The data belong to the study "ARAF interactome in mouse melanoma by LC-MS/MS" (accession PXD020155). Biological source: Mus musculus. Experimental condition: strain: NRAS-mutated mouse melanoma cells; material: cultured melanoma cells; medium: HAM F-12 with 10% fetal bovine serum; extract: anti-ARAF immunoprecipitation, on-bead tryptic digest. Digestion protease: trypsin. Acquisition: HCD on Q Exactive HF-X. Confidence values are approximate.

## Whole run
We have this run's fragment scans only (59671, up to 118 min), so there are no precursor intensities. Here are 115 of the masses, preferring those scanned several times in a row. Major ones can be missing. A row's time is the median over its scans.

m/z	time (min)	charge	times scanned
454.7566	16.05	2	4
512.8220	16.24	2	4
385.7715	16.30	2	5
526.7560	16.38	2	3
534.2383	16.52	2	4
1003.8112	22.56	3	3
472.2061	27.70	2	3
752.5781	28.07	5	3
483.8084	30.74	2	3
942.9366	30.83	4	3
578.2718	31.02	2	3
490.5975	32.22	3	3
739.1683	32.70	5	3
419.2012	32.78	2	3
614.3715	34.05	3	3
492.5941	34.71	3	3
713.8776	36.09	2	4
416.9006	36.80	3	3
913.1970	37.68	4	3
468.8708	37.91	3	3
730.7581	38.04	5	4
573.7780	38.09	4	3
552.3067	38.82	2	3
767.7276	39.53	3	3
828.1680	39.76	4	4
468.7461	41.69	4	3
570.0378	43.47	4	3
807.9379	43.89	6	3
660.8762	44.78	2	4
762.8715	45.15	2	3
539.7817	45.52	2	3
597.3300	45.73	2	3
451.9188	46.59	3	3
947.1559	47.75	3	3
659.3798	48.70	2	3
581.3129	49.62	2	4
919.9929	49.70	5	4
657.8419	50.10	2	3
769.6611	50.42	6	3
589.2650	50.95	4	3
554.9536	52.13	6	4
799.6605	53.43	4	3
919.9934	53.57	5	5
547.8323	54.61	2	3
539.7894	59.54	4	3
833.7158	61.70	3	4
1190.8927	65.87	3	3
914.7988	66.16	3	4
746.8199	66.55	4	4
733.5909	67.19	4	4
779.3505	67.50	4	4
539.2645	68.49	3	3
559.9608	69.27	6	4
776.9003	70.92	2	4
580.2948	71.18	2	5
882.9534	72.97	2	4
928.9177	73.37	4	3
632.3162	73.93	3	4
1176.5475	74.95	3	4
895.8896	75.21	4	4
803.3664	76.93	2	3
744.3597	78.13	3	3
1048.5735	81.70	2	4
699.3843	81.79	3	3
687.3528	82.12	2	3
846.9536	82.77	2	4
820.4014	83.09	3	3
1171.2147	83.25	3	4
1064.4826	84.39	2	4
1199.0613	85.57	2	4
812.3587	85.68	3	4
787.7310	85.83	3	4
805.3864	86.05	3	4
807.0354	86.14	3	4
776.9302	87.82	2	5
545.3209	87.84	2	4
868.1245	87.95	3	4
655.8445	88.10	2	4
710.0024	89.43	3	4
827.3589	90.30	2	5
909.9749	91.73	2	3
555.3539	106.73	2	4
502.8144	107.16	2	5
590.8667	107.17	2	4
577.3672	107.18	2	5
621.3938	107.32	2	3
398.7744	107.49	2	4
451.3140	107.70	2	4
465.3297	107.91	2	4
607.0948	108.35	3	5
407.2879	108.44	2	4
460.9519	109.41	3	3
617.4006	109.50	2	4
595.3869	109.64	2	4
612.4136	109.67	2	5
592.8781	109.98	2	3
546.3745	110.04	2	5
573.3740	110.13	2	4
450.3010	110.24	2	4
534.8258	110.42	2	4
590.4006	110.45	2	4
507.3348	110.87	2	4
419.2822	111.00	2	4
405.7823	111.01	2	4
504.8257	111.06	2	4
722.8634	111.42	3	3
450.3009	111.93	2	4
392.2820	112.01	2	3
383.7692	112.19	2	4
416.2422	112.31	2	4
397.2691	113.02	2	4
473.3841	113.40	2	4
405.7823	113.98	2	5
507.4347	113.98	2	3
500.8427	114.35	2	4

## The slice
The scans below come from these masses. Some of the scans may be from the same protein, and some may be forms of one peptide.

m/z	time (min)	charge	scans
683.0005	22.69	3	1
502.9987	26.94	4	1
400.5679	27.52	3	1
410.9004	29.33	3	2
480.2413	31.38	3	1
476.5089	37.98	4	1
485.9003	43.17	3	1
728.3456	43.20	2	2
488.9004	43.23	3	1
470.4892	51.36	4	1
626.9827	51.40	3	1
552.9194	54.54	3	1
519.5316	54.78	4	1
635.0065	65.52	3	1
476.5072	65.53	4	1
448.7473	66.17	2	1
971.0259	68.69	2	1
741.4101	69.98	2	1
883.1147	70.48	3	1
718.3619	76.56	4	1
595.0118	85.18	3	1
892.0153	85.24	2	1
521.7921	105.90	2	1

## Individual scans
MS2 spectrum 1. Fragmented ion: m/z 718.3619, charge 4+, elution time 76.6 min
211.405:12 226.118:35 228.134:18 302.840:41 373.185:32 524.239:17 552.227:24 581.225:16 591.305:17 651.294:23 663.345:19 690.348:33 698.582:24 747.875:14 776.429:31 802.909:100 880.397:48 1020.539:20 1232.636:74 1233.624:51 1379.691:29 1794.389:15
Fragment assignments: 226.12 = int. PQ, 373.19 = int. PQF, 552.23 = b5, 651.29 = b6, 663.35 = y6, 690.35 = y12^2, 776.43 = y7, 802.91 = y14^2, 880.40 = b8, 1020.54 = y9, 1232.64 = y11, 1379.69 = y12
Interpretation: GHNGWVTQIATTPQFPDMILSASRDK
Confidence: strong
Not ruled out: -

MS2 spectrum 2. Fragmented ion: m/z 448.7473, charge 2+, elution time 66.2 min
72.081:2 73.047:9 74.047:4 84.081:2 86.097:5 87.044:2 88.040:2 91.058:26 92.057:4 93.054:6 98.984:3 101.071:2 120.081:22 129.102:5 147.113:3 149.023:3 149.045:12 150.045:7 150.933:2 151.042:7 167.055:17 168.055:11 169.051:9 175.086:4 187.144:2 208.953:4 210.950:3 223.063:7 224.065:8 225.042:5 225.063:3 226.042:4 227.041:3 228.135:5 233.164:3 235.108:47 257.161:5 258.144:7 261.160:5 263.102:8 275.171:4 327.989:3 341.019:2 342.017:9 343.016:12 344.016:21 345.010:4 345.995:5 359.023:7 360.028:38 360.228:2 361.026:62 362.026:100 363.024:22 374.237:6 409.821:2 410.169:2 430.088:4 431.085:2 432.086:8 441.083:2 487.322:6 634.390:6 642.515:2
Fragment assignments: 72.08 = imm. V, 84.08 = imm. K-NH3, 86.10 = imm. L/I, 88.04 = a1, 101.07 = imm. Q, 120.08 = imm. F, 129.10 = y1-H2O, 147.11 = y1, 235.11 = a2, 257.16 = y2-H2O, 258.14 = y2-NH3, 263.10 = b2, 275.17 = y2, 374.24 = y3, 410.17 = b3, 487.32 = y4, 634.39 = y5
Interpretation: DFFLVQK
Confidence: very strong
Not ruled out: -

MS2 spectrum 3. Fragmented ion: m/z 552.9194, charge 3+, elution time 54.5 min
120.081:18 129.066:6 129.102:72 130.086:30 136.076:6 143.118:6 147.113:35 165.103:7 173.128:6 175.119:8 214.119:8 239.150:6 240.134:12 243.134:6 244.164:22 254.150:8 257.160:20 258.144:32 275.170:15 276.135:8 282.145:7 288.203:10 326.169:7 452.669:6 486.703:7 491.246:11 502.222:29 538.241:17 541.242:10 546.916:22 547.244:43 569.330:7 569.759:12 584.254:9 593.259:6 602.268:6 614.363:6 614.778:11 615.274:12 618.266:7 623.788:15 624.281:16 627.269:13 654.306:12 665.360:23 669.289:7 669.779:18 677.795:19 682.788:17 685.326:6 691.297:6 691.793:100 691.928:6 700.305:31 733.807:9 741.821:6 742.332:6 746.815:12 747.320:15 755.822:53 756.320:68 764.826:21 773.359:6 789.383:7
Fragment assignments: no assignments
Interpretation: unknown

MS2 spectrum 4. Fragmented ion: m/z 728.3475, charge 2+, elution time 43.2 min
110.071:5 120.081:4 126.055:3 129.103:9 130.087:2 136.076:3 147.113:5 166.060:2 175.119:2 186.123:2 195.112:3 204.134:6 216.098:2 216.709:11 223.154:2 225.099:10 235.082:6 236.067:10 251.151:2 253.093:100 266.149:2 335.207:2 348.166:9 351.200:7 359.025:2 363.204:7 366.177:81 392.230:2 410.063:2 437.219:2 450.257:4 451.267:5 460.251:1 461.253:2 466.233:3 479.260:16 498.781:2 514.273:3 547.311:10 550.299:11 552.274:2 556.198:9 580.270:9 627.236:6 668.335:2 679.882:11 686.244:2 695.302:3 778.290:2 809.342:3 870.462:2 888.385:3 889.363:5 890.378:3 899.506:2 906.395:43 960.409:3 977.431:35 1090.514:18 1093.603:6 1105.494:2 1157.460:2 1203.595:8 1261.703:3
Fragment assignments: 110.07 = imm. H, 120.08 = imm. F, 129.10 = y1-H2O, 130.09 = y1-NH3, 147.11 = y1, 186.12 = y2-H2O, 204.13 = y2, 223.15 = int. HL-CO, 225.10 = a2, 235.08 = b2-H2O, 251.15 = int. HL, 253.09 = b2, 348.17 = b3-H2O, 351.20 = y3, 366.18 = b3, 451.27 = a4, 461.25 = b4-H2O, 466.23 = y4, 479.26 = b4, 550.30 = b5, 556.20 = int. PNDND, 580.27 = y5, 695.30 = y6, 809.34 = y7, 888.39 = y8-H2O, 889.36 = y8-NH3, 906.40 = y8, 960.41 = y9-NH3, 977.43 = y9, 1090.51 = y10, 1105.49 = b10, 1203.60 = y11
Interpretation: DHLIAPNDNDFGK
Confidence: very strong
Not ruled out: -

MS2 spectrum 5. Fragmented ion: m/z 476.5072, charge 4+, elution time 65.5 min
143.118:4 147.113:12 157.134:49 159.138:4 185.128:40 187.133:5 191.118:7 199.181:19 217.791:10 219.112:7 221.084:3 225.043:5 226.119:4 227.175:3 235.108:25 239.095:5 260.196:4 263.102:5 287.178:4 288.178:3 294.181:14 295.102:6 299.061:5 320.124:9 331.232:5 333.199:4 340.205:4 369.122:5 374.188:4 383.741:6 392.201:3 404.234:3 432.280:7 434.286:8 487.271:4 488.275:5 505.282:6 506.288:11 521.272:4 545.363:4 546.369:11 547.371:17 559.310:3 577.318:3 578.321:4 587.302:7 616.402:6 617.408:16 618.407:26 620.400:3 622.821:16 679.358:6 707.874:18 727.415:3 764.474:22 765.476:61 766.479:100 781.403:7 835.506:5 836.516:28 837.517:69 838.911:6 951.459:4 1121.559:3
Fragment assignments: 147.11 = y1, 199.18 = a2, 227.18 = b2, 294.18 = y2, 521.27 = y14^3, 587.30 = y10^2, 622.82 = y11^2, 679.36 = y12^2, 707.87 = y13^2, 781.40 = y14^2, 838.91 = y15^2
Interpretation: LIDFGIAHRIEAGSEFK
Confidence: strong
Not ruled out: -

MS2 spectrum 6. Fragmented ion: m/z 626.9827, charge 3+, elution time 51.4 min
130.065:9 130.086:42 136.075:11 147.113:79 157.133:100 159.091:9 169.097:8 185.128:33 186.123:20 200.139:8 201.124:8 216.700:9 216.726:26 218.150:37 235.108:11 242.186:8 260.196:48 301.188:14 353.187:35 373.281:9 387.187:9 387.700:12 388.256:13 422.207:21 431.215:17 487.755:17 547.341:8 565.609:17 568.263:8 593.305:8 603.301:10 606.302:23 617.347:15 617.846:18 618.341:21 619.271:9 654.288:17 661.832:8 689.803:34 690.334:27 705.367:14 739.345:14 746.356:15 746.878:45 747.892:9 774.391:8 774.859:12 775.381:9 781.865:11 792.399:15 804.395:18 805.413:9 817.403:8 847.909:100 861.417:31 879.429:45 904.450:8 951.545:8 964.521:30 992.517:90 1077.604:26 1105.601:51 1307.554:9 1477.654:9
Fragment assignments: 130.09 = y1-NH3, 136.08 = imm. Y, 147.11 = y1, 157.13 = a2, 185.13 = b2, 200.14 = y2-H2O, 201.12 = y2-NH3, 218.15 = y2, 387.19 = b4, 388.26 = y4, 565.61 = y15^3, 593.31 = y10^2, 603.30 = y16^3, 661.83 = y11^2, 690.33 = y12^2, 746.36 = b13^2, 746.88 = y13^2, 781.87 = b14^2, 804.40 = y14^2, 847.91 = y15^2, 904.45 = y16^2
Interpretation: ALSDLGHYREAYDAVAK
Confidence: very strong
Not ruled out: -

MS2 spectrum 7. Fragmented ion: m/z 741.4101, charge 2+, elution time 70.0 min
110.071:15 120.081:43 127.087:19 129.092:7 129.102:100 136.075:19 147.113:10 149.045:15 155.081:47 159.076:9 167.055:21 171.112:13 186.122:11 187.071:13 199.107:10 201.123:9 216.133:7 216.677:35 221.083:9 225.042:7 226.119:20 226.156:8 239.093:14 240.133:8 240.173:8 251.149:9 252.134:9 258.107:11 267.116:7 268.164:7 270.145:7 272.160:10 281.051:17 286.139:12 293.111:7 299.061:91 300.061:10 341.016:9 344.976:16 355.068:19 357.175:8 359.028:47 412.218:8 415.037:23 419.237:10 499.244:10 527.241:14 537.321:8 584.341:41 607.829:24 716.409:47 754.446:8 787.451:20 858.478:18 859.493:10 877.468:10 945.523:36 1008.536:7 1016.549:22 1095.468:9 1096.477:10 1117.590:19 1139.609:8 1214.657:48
Fragment assignments: 120.08 = imm. F, 127.09 = a2, 155.08 = b2, 240.13 = int. AAP, 240.17 = a3, 252.13 = int. PTA-H2O, 268.16 = b3, 270.15 = int. PTA, 357.18 = int. PTAS, 419.24 = y3, 607.83 = y12^2, 716.41 = y6, 787.45 = y7, 858.48 = y8, 945.52 = y9, 1016.55 = y10, 1117.59 = y11, 1214.66 = y12
Interpretation: GPLPTASAAPSLPFR
Confidence: very strong
Not ruled out: -

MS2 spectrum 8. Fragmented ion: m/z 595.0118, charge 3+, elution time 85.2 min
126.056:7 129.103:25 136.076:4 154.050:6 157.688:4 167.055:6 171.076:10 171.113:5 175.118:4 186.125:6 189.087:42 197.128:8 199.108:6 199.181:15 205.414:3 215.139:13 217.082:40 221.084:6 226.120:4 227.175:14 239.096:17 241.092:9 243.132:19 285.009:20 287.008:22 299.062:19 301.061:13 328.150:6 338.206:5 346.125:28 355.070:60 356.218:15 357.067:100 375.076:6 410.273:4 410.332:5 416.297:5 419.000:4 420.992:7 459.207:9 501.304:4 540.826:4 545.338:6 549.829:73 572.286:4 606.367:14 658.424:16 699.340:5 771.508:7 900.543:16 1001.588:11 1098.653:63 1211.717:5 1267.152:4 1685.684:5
Fragment assignments: 171.11 = int. PT-CO, 175.12 = y1, 189.09 = a2, 199.11 = int. PT, 199.18 = int. IL-CO, 215.14 = int. EI-CO, 217.08 = b2, 227.18 = int. IL, 243.13 = int. EI, 328.15 = int. PTE, 338.21 = int. EIL-H2O, 346.13 = b3, 356.22 = int. EIL, 416.30 = y3, 459.21 = b4, 501.30 = y8^2, 540.83 = y9-H2O^2, 545.34 = y4, 549.83 = y9^2, 572.29 = b5, 606.37 = y10^2, 658.42 = y5, 771.51 = y6, 900.54 = y7, 1001.59 = y8, 1098.65 = y9, 1211.72 = y10
Interpretation: SEEILIPTEIIEKLR
Confidence: very strong
Not ruled out: -

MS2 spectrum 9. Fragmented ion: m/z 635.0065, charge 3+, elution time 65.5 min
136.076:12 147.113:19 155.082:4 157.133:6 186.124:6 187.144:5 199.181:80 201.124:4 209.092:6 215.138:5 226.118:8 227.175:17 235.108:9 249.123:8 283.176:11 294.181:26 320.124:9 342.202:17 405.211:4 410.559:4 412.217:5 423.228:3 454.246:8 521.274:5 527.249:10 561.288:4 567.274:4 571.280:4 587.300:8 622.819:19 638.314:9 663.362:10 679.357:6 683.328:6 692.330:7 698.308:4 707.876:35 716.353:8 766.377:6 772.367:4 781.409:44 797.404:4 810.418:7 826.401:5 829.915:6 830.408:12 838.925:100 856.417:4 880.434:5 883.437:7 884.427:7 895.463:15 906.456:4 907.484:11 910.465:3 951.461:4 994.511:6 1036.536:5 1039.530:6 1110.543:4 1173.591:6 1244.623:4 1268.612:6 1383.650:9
Same neutral mass as scan 5, at another charge and at about the same time. Recurring here: scan 5's y2, y10^2, y11^2, y12^2, y13^2, y14^2, y14^3 and y15^2.
Fragment assignments: 147.11 = y1, 199.18 = a2, 227.18 = b2, 294.18 = y2, 320.12 = int. DFG, 342.20 = b3, 405.21 = y3-H2O, 423.23 = y3, 521.27 = y14^3, 567.27 = y5, 587.30 = y10^2, 622.82 = y11^2, 638.31 = y6, 679.36 = y12^2, 707.88 = y13^2, 781.41 = y14^2, 829.92 = y15-H2O^2, 830.41 = y15-NH3^2, 838.93 = y15^2, 880.43 = y8, 895.46 = y16^2, 1036.54 = y9, 1173.59 = y10, 1244.62 = y11
Interpretation: LIDFGIAHRIEAGSEFK
Confidence: very strong
Not ruled out: -

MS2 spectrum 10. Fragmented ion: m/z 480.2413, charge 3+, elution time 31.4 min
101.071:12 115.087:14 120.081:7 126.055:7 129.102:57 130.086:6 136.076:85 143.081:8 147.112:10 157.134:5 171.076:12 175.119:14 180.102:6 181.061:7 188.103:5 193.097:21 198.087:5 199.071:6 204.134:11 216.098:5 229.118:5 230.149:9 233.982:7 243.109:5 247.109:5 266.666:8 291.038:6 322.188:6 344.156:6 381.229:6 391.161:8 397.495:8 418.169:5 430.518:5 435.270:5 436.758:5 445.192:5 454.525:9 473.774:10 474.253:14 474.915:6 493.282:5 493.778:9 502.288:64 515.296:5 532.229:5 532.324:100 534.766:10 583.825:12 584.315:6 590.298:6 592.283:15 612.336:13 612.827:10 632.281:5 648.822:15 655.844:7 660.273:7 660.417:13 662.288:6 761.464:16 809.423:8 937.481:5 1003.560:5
Fragment assignments: 101.07 = imm. Q, 115.09 = a2, 129.10 = y1-H2O, 130.09 = y1-NH3, 136.08 = imm. Y, 143.08 = b2, 147.11 = y1, 534.77 = y8^2, 592.28 = y9^2, 648.82 = y10^2, 809.42 = y6, 937.48 = y7
Interpretation: AALDMQSYRQQK
Confidence: very strong
Not ruled out: -

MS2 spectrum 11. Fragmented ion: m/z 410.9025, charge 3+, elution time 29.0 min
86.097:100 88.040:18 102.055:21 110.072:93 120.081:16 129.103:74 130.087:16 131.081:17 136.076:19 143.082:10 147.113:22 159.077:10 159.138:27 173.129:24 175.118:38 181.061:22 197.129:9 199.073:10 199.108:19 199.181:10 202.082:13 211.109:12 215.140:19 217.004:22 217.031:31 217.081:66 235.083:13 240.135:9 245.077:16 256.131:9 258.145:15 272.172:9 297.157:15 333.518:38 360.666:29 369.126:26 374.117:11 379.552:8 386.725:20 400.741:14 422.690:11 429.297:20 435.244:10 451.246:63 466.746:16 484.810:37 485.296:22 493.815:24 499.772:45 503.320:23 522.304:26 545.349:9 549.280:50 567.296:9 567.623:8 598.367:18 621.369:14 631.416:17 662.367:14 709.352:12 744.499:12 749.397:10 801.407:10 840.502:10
Fragment assignments: 86.10 = imm. L/I, 88.04 = a1, 102.06 = imm. E, 129.10 = y1-H2O, 130.09 = y1-NH3, 147.11 = y1, 217.08 = a2, 245.08 = b2, 258.15 = y2-H2O, 374.12 = b3, 429.30 = y7^2, 484.81 = y8-H2O^2, 493.82 = y8^2, 503.32 = y4, 631.42 = y5, 744.50 = y6
Interpretation: DEELLKVKEK
Confidence: very strong
Not ruled out: -

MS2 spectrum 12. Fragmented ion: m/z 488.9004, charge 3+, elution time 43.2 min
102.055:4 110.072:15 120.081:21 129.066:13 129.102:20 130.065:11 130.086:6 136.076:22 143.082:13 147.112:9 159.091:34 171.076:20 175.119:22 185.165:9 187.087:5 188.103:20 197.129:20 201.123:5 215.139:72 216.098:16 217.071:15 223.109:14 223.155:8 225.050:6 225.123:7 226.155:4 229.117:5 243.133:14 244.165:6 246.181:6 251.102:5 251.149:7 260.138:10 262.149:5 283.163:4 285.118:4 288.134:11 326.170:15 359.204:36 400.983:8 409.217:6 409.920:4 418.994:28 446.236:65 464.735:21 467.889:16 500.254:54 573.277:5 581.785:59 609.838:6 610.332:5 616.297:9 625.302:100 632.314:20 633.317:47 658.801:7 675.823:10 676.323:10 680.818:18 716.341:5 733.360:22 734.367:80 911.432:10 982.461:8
Fragment assignments: 102.06 = imm. E, 120.08 = imm. F, 136.08 = imm. Y, 175.12 = y1, 188.10 = a2, 216.10 = b2, 262.15 = y2, 283.16 = y4^2, 285.12 = b3-H2O, 409.22 = y3, 464.74 = y7^2, 500.25 = y8^2, 573.28 = y9-NH3^2, 581.79 = y9^2, 616.30 = y10-H2O^2, 625.30 = y10^2, 675.82 = y11^2, 676.32 = y11^2+i, 911.43 = y7-NH3
Interpretation: NTSYASFERFSR
Confidence: very strong
Not ruled out: -

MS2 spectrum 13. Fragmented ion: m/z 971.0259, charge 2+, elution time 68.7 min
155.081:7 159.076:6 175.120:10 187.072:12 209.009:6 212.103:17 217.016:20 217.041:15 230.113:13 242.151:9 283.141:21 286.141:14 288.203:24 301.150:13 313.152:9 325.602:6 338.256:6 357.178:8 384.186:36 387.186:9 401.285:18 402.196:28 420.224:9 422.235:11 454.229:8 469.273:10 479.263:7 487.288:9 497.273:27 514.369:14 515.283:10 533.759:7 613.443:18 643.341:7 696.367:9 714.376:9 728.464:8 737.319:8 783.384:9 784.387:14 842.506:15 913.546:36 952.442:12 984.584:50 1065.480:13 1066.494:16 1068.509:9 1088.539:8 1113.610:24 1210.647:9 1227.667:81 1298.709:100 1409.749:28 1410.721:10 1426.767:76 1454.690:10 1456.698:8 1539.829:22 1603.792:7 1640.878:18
Fragment assignments: 155.08 = b2-H2O, 175.12 = y1, 212.10 = int. TQ-H2O, 230.11 = int. TQ, 242.15 = int. LQ, 283.14 = b3-H2O, 288.20 = y2, 301.15 = b3, 384.19 = b4-H2O, 401.29 = y3, 402.20 = b4, 487.29 = a5, 497.27 = b5-H2O, 514.37 = y4, 515.28 = b5, 613.44 = y5, 643.34 = b6, 696.37 = b7-H2O, 714.38 = b7, 728.46 = y6, 842.51 = y7, 913.55 = y8, 984.58 = y9, 1113.61 = y10, 1210.65 = y11-NH3, 1227.67 = y11, 1298.71 = y12, 1409.75 = y13-NH3, 1426.77 = y13, 1539.83 = y14, 1640.88 = y15
Interpretation: ATQTLQANEAANDVLILR
Confidence: very strong
Not ruled out: -

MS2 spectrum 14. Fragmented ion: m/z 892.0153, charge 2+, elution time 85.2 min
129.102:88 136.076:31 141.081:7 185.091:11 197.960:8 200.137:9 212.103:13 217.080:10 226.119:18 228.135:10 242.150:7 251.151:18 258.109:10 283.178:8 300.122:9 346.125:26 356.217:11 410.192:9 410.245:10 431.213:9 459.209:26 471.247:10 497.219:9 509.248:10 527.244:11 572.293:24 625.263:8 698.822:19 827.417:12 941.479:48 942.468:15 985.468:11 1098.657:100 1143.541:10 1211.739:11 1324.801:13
Same neutral mass as scan 8, in a different charge state and at about the same time. The peaks in common include scan 8's b2, b3, b4, b5, y9 and y10.
Fragment assignments: 217.08 = b2, 346.13 = b3, 356.22 = int. EIL, 431.21 = a4, 459.21 = b4, 572.29 = b5, 1098.66 = y9, 1211.74 = y10
Interpretation: SEEILIPTEIIEKLR
Confidence: strong
Not ruled out: -

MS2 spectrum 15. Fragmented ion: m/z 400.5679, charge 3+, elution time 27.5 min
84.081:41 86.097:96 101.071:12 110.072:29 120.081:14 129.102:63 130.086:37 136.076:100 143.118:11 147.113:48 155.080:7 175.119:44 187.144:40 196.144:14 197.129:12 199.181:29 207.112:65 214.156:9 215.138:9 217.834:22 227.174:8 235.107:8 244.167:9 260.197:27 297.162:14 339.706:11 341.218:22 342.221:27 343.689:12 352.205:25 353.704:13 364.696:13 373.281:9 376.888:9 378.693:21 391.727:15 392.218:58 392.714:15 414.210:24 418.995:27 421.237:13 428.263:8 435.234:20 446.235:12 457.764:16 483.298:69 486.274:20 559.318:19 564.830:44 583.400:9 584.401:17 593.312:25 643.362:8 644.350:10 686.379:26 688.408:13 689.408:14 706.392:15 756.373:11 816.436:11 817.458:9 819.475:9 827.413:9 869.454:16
Fragment assignments: 84.08 = imm. K-NH3, 86.10 = imm. L/I, 110.07 = imm. H, 129.10 = y1-H2O, 130.09 = y1-NH3, 136.08 = imm. Y, 147.11 = y1, 187.14 = y3^2, 199.18 = int. LL-CO, 207.11 = a2, 227.17 = int. LL, 235.11 = b2, 260.20 = y2, 373.28 = y3, 376.89 = y9^3, 414.21 = b7^2, 483.30 = y8^2, 564.83 = y9^2, 827.41 = b7
Interpretation: AYVRAEHLLK
Confidence: very strong
Not ruled out: -

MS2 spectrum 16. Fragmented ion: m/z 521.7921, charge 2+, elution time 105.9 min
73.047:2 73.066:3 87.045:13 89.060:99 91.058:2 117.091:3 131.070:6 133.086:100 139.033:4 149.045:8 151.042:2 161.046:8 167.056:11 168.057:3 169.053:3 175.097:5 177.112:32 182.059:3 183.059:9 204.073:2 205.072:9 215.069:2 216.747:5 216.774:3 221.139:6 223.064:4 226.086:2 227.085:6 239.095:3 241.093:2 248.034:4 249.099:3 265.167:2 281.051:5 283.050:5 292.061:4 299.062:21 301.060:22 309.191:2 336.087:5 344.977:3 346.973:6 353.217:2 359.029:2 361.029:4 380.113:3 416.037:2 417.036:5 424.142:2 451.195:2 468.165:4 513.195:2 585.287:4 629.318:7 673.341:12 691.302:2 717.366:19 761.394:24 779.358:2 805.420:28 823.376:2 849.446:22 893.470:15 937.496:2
Fragment assignments: no assignments
Interpretation: unassigned

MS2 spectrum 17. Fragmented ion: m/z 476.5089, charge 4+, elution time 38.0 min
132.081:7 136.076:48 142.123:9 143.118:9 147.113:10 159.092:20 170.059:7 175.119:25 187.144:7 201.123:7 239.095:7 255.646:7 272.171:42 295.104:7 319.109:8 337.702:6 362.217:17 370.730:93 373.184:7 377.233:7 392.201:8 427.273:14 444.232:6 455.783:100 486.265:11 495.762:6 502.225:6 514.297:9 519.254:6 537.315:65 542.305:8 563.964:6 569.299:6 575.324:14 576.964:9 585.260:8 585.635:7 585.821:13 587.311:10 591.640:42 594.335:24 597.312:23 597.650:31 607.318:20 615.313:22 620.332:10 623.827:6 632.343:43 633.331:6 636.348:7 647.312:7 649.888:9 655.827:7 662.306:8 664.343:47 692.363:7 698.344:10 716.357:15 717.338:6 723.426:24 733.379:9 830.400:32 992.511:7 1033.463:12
Fragment assignments: 136.08 = imm. Y, 175.12 = y1, 187.14 = a2, 362.22 = y6-NH3^2, 370.73 = y6^2, 373.18 = int. TRD, 427.27 = y7^2, 455.78 = y8^2, 486.27 = b4, 502.23 = int. TRDE, 537.32 = y9^2, 585.82 = y10-NH3^2, 587.31 = a5, 594.34 = y10^2, 597.31 = y15^3, 597.65 = y15^3+i, 615.31 = b5, 636.35 = y11-NH3^2, 698.34 = b6-H2O, 716.36 = b6, 723.43 = y6-NH3, 830.40 = b7, 1033.46 = b9-NH3
Interpretation: LTRDETNYGIPQRALR
Confidence: very strong
Not ruled out: -

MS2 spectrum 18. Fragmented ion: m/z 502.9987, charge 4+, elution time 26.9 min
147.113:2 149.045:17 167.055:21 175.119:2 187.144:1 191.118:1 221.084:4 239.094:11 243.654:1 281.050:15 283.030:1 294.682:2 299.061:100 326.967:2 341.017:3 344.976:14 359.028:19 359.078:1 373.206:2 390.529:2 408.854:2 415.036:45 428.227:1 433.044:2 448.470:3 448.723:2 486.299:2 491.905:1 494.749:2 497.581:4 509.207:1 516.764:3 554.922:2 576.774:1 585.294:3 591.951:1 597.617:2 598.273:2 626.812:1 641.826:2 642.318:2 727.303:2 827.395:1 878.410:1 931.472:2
Fragment assignments: 147.11 = y1, 191.12 = a2, 294.68 = y4^2, 390.53 = y8^3, 428.23 = y9^3, 448.47 = y14^4, 448.72 = y14^4+i, 516.76 = y7^2, 576.77 = y8-NH3^2, 585.29 = y8^2, 597.62 = y14^3, 598.27 = b6, 641.83 = y9^2, 727.30 = b7, 827.40 = y13^2, 931.47 = y15^2
Interpretation: FAHGNAELHEWEERRK
Confidence: strong
Not ruled out: -

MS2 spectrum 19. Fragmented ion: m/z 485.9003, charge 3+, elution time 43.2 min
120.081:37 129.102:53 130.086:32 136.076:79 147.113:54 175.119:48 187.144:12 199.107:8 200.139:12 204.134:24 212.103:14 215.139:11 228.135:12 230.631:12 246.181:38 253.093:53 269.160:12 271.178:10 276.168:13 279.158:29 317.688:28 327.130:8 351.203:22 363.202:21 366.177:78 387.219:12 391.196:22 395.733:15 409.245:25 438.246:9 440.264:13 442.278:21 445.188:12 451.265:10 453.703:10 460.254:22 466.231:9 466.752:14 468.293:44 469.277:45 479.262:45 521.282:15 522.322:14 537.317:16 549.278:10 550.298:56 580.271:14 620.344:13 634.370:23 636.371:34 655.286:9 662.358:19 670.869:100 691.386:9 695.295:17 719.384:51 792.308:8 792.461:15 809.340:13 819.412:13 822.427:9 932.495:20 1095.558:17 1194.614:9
Same neutral mass as scan 4, at another charge and at about the same time. Shared peaks include scan 4's b5, y1, y2, y3, y4, y5, y6 and y7.
Fragment assignments: 120.08 = imm. F, 129.10 = y1-H2O, 130.09 = y1-NH3, 147.11 = y1, 204.13 = y2, 253.09 = b2, 327.13 = int. PND, 351.20 = y3, 366.18 = b3, 445.19 = y8-NH3^2, 451.27 = a4, 453.70 = y8^2, 466.23 = y4, 479.26 = b4, 550.30 = b5, 580.27 = y5, 655.29 = b12^2, 695.30 = y6, 792.31 = y7-NH3, 809.34 = y7
Interpretation: DHLIAPNDNDFGK
Confidence: very strong
Not ruled out: -
Likely interfering peptide: ITRYQGVNLYVK/3 at m/z 485.28, with 215.14 = b2, 246.18 = y2, 409.25 = y3, 636.37 = y5, 662.36 = b5, 719.38 = b6, 792.46 = y7, 932.50 = b8

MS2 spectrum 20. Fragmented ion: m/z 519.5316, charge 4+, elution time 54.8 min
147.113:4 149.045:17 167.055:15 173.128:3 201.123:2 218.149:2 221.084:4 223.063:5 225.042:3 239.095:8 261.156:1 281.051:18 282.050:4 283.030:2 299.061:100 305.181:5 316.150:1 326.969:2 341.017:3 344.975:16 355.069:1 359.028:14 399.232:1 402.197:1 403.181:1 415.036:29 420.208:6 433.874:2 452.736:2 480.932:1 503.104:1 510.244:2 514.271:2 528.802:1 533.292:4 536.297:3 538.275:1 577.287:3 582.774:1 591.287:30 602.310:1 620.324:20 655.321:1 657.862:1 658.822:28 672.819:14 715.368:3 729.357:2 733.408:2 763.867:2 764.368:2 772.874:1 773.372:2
Fragment assignments: 147.11 = y1, 261.16 = y2, 399.23 = b3, 528.80 = b9-H2O^2, 536.30 = b4
Interpretation: EIRHPNIITLHDVFENK
Confidence: strong
Not ruled out: -
Likely interfering peptide: LERDFSRYNYLSLDSAK/4 at m/z 520.01, with 218.15 = y2, 305.18 = y3, 420.21 = y4, 533.29 = y5, 620.32 = y6, 733.41 = y7

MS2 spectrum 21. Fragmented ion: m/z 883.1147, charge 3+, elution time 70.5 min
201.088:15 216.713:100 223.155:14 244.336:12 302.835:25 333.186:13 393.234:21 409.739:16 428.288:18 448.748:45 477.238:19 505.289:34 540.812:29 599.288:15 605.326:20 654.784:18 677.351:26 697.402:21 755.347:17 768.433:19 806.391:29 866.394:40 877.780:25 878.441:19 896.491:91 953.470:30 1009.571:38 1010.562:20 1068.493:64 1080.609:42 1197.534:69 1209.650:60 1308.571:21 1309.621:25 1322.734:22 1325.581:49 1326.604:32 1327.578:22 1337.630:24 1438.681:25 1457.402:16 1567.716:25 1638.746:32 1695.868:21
Fragment assignments: 201.09 = int. AE, 333.19 = y3, 448.75 = b8^2, 477.24 = y8^2, 505.29 = b9^2, 540.81 = b10^2, 605.33 = b11^2, 654.78 = y11-NH3^2, 677.35 = y6, 697.40 = b6, 768.43 = b7, 806.39 = y7, 896.49 = b8, 953.47 = y8, 1009.57 = b9, 1068.49 = y9, 1080.61 = b10, 1197.53 = y10, 1209.65 = b11, 1308.57 = y11-NH3, 1322.73 = b12, 1325.58 = y11, 1438.68 = y12, 1567.72 = y13, 1638.75 = y14
Interpretation: VARELQAQIAELQEDFESEKASR
Confidence: very strong
Not ruled out: -

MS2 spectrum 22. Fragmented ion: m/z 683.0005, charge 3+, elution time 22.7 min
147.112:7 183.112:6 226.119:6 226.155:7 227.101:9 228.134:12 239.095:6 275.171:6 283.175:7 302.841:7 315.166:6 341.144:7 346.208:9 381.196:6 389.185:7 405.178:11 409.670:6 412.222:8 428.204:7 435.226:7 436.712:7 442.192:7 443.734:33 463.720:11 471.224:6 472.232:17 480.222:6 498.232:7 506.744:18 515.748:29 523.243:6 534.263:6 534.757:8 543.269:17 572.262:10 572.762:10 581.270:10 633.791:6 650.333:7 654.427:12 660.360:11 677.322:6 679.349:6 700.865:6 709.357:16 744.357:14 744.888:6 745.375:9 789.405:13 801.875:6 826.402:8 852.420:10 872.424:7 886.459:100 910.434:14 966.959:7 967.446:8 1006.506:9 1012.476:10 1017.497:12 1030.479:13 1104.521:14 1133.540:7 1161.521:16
Fragment assignments: 147.11 = y1, 227.10 = int. PE, 275.17 = y2, 315.17 = b5^2, 341.14 = int. PEN, 346.21 = y3, 428.20 = b7-NH3^2, 435.23 = y8-NH3^2, 436.71 = b7^2, 442.19 = int. PENT, 443.73 = y8^2, 463.72 = b8-NH3^2, 472.23 = b8^2, 506.74 = b9-H2O^2, 515.75 = b9^2, 572.26 = b10-H2O^2, 572.76 = b10-NH3^2, 581.27 = b10^2, 660.36 = y6, 677.32 = precursor-NH3^3, 744.36 = b6, 789.41 = y7, 801.88 = b14^2, 872.42 = b7, 886.46 = y8, 1012.48 = b9-H2O, 1017.50 = y9, 1030.48 = b9, 1104.52 = y10, 1133.54 = a10, 1161.52 = b10
Interpretation: KERNTDQASMPENTVAQK
Confidence: very strong
Not ruled out: -

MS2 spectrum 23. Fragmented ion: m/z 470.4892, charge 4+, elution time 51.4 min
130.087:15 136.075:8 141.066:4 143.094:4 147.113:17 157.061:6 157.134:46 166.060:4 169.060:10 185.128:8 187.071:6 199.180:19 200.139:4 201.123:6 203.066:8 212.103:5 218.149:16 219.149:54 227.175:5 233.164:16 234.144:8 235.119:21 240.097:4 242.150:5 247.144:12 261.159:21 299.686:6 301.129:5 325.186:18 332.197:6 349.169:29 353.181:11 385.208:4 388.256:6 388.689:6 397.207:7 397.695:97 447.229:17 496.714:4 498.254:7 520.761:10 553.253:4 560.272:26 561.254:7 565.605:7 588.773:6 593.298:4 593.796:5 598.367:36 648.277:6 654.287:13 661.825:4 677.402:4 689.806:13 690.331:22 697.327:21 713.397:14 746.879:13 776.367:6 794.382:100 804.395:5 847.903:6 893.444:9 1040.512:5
Same neutral mass as scan 6, at another charge and at about the same time. Recurring here: scan 6's y4, y10^2, y11^2, y12^2, y13^2, y14^2, y15^2 and y15^3.
Fragment assignments: 130.09 = y1-NH3, 136.08 = imm. Y, 147.11 = y1, 157.13 = a2, 185.13 = b2, 200.14 = y2-H2O, 201.12 = y2-NH3, 218.15 = y2, 242.15 = int. AVA, 388.26 = y4, 498.25 = y13^3, 565.61 = y15^3, 593.30 = y10^2, 593.80 = y10^2+i, 661.83 = y11^2, 690.33 = y12^2, 746.88 = y13^2, 804.40 = y14^2, 847.90 = y15^2
Interpretation: ALSDLGHYREAYDAVAK
Confidence: very strong
Not ruled out: -

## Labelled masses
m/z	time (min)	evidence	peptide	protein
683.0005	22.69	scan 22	KERNTDQASMPENTVAQK	Myh10
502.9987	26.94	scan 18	FAHGNAELHEWEERRK	Zc3h7a
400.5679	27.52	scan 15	AYVRAEHLLK	Zc3h7a
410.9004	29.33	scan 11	DEELLKVKEK	Myh10
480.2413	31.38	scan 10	AALDMQSYRQQK	Samd4b
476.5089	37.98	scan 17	LTRDETNYGIPQRALR	Rack1
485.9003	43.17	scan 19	DHLIAPNDNDFGK	Zc3h7a
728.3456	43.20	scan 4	DHLIAPNDNDFGK	Zc3h7a
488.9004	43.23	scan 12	NTSYASFERFSR	Dapk3
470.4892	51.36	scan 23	ALSDLGHYREAYDAVAK	Zc3h7a
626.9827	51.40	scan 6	ALSDLGHYREAYDAVAK	Zc3h7a
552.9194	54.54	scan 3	no label	-
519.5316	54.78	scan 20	EIRHPNIITLHDVFENK	Dapk3
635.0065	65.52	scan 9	LIDFGIAHRIEAGSEFK	Dapk3
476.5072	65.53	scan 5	LIDFGIAHRIEAGSEFK	Dapk3
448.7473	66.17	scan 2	DFFLVQK	Mideas
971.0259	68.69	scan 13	ATQTLQANEAANDVLILR	Mideas
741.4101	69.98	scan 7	GPLPTASAAPSLPFR	Zc3h7a
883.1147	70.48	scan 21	VARELQAQIAELQEDFESEKASR	Myh10
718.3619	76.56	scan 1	GHNGWVTQIATTPQFPDMILSASRDK	Rack1
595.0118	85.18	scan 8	SEEILIPTEIIEKLR	Zc3h7a
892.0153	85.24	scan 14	SEEILIPTEIIEKLR	Zc3h7a
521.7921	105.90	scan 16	no label	-

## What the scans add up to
- Scans 1 and 17: 2 peptides of Small ribosomal subunit protein RACK1 (Rack1, P68040). These scans cover residues 13-38 and 45-60 of its 317 residues.
- Scans 2 and 13: 2 peptides of Mitotic deacetylase associated SANT domain protein (Mideas, E9Q2I4). These scans cover residues 843-849 and 962-979 of its 1089 residues.
- Scans 4, 6, 7, 8, 14, 15, 18, 19 and 23: 6 peptides of C3H1-type domain-containing protein (Zc3h7a, Q3UBH9). These scans cover residues 78-92, 132-148, 177-186, 307-321, 922-937 and 949-961 of its 970 residues.
- Scans 5, 9, 12 and 20: 3 peptides of Death-associated protein kinase 3 (Dapk3, O54784). These scans cover residues 70-86, 159-175 and 311-322 of its 448 residues.
- Scans 11, 21 and 22: 3 peptides of Myosin-10 (Myh10, Q61879). These scans cover residues 363-380, 858-867 and 1112-1134 of its 1976 residues.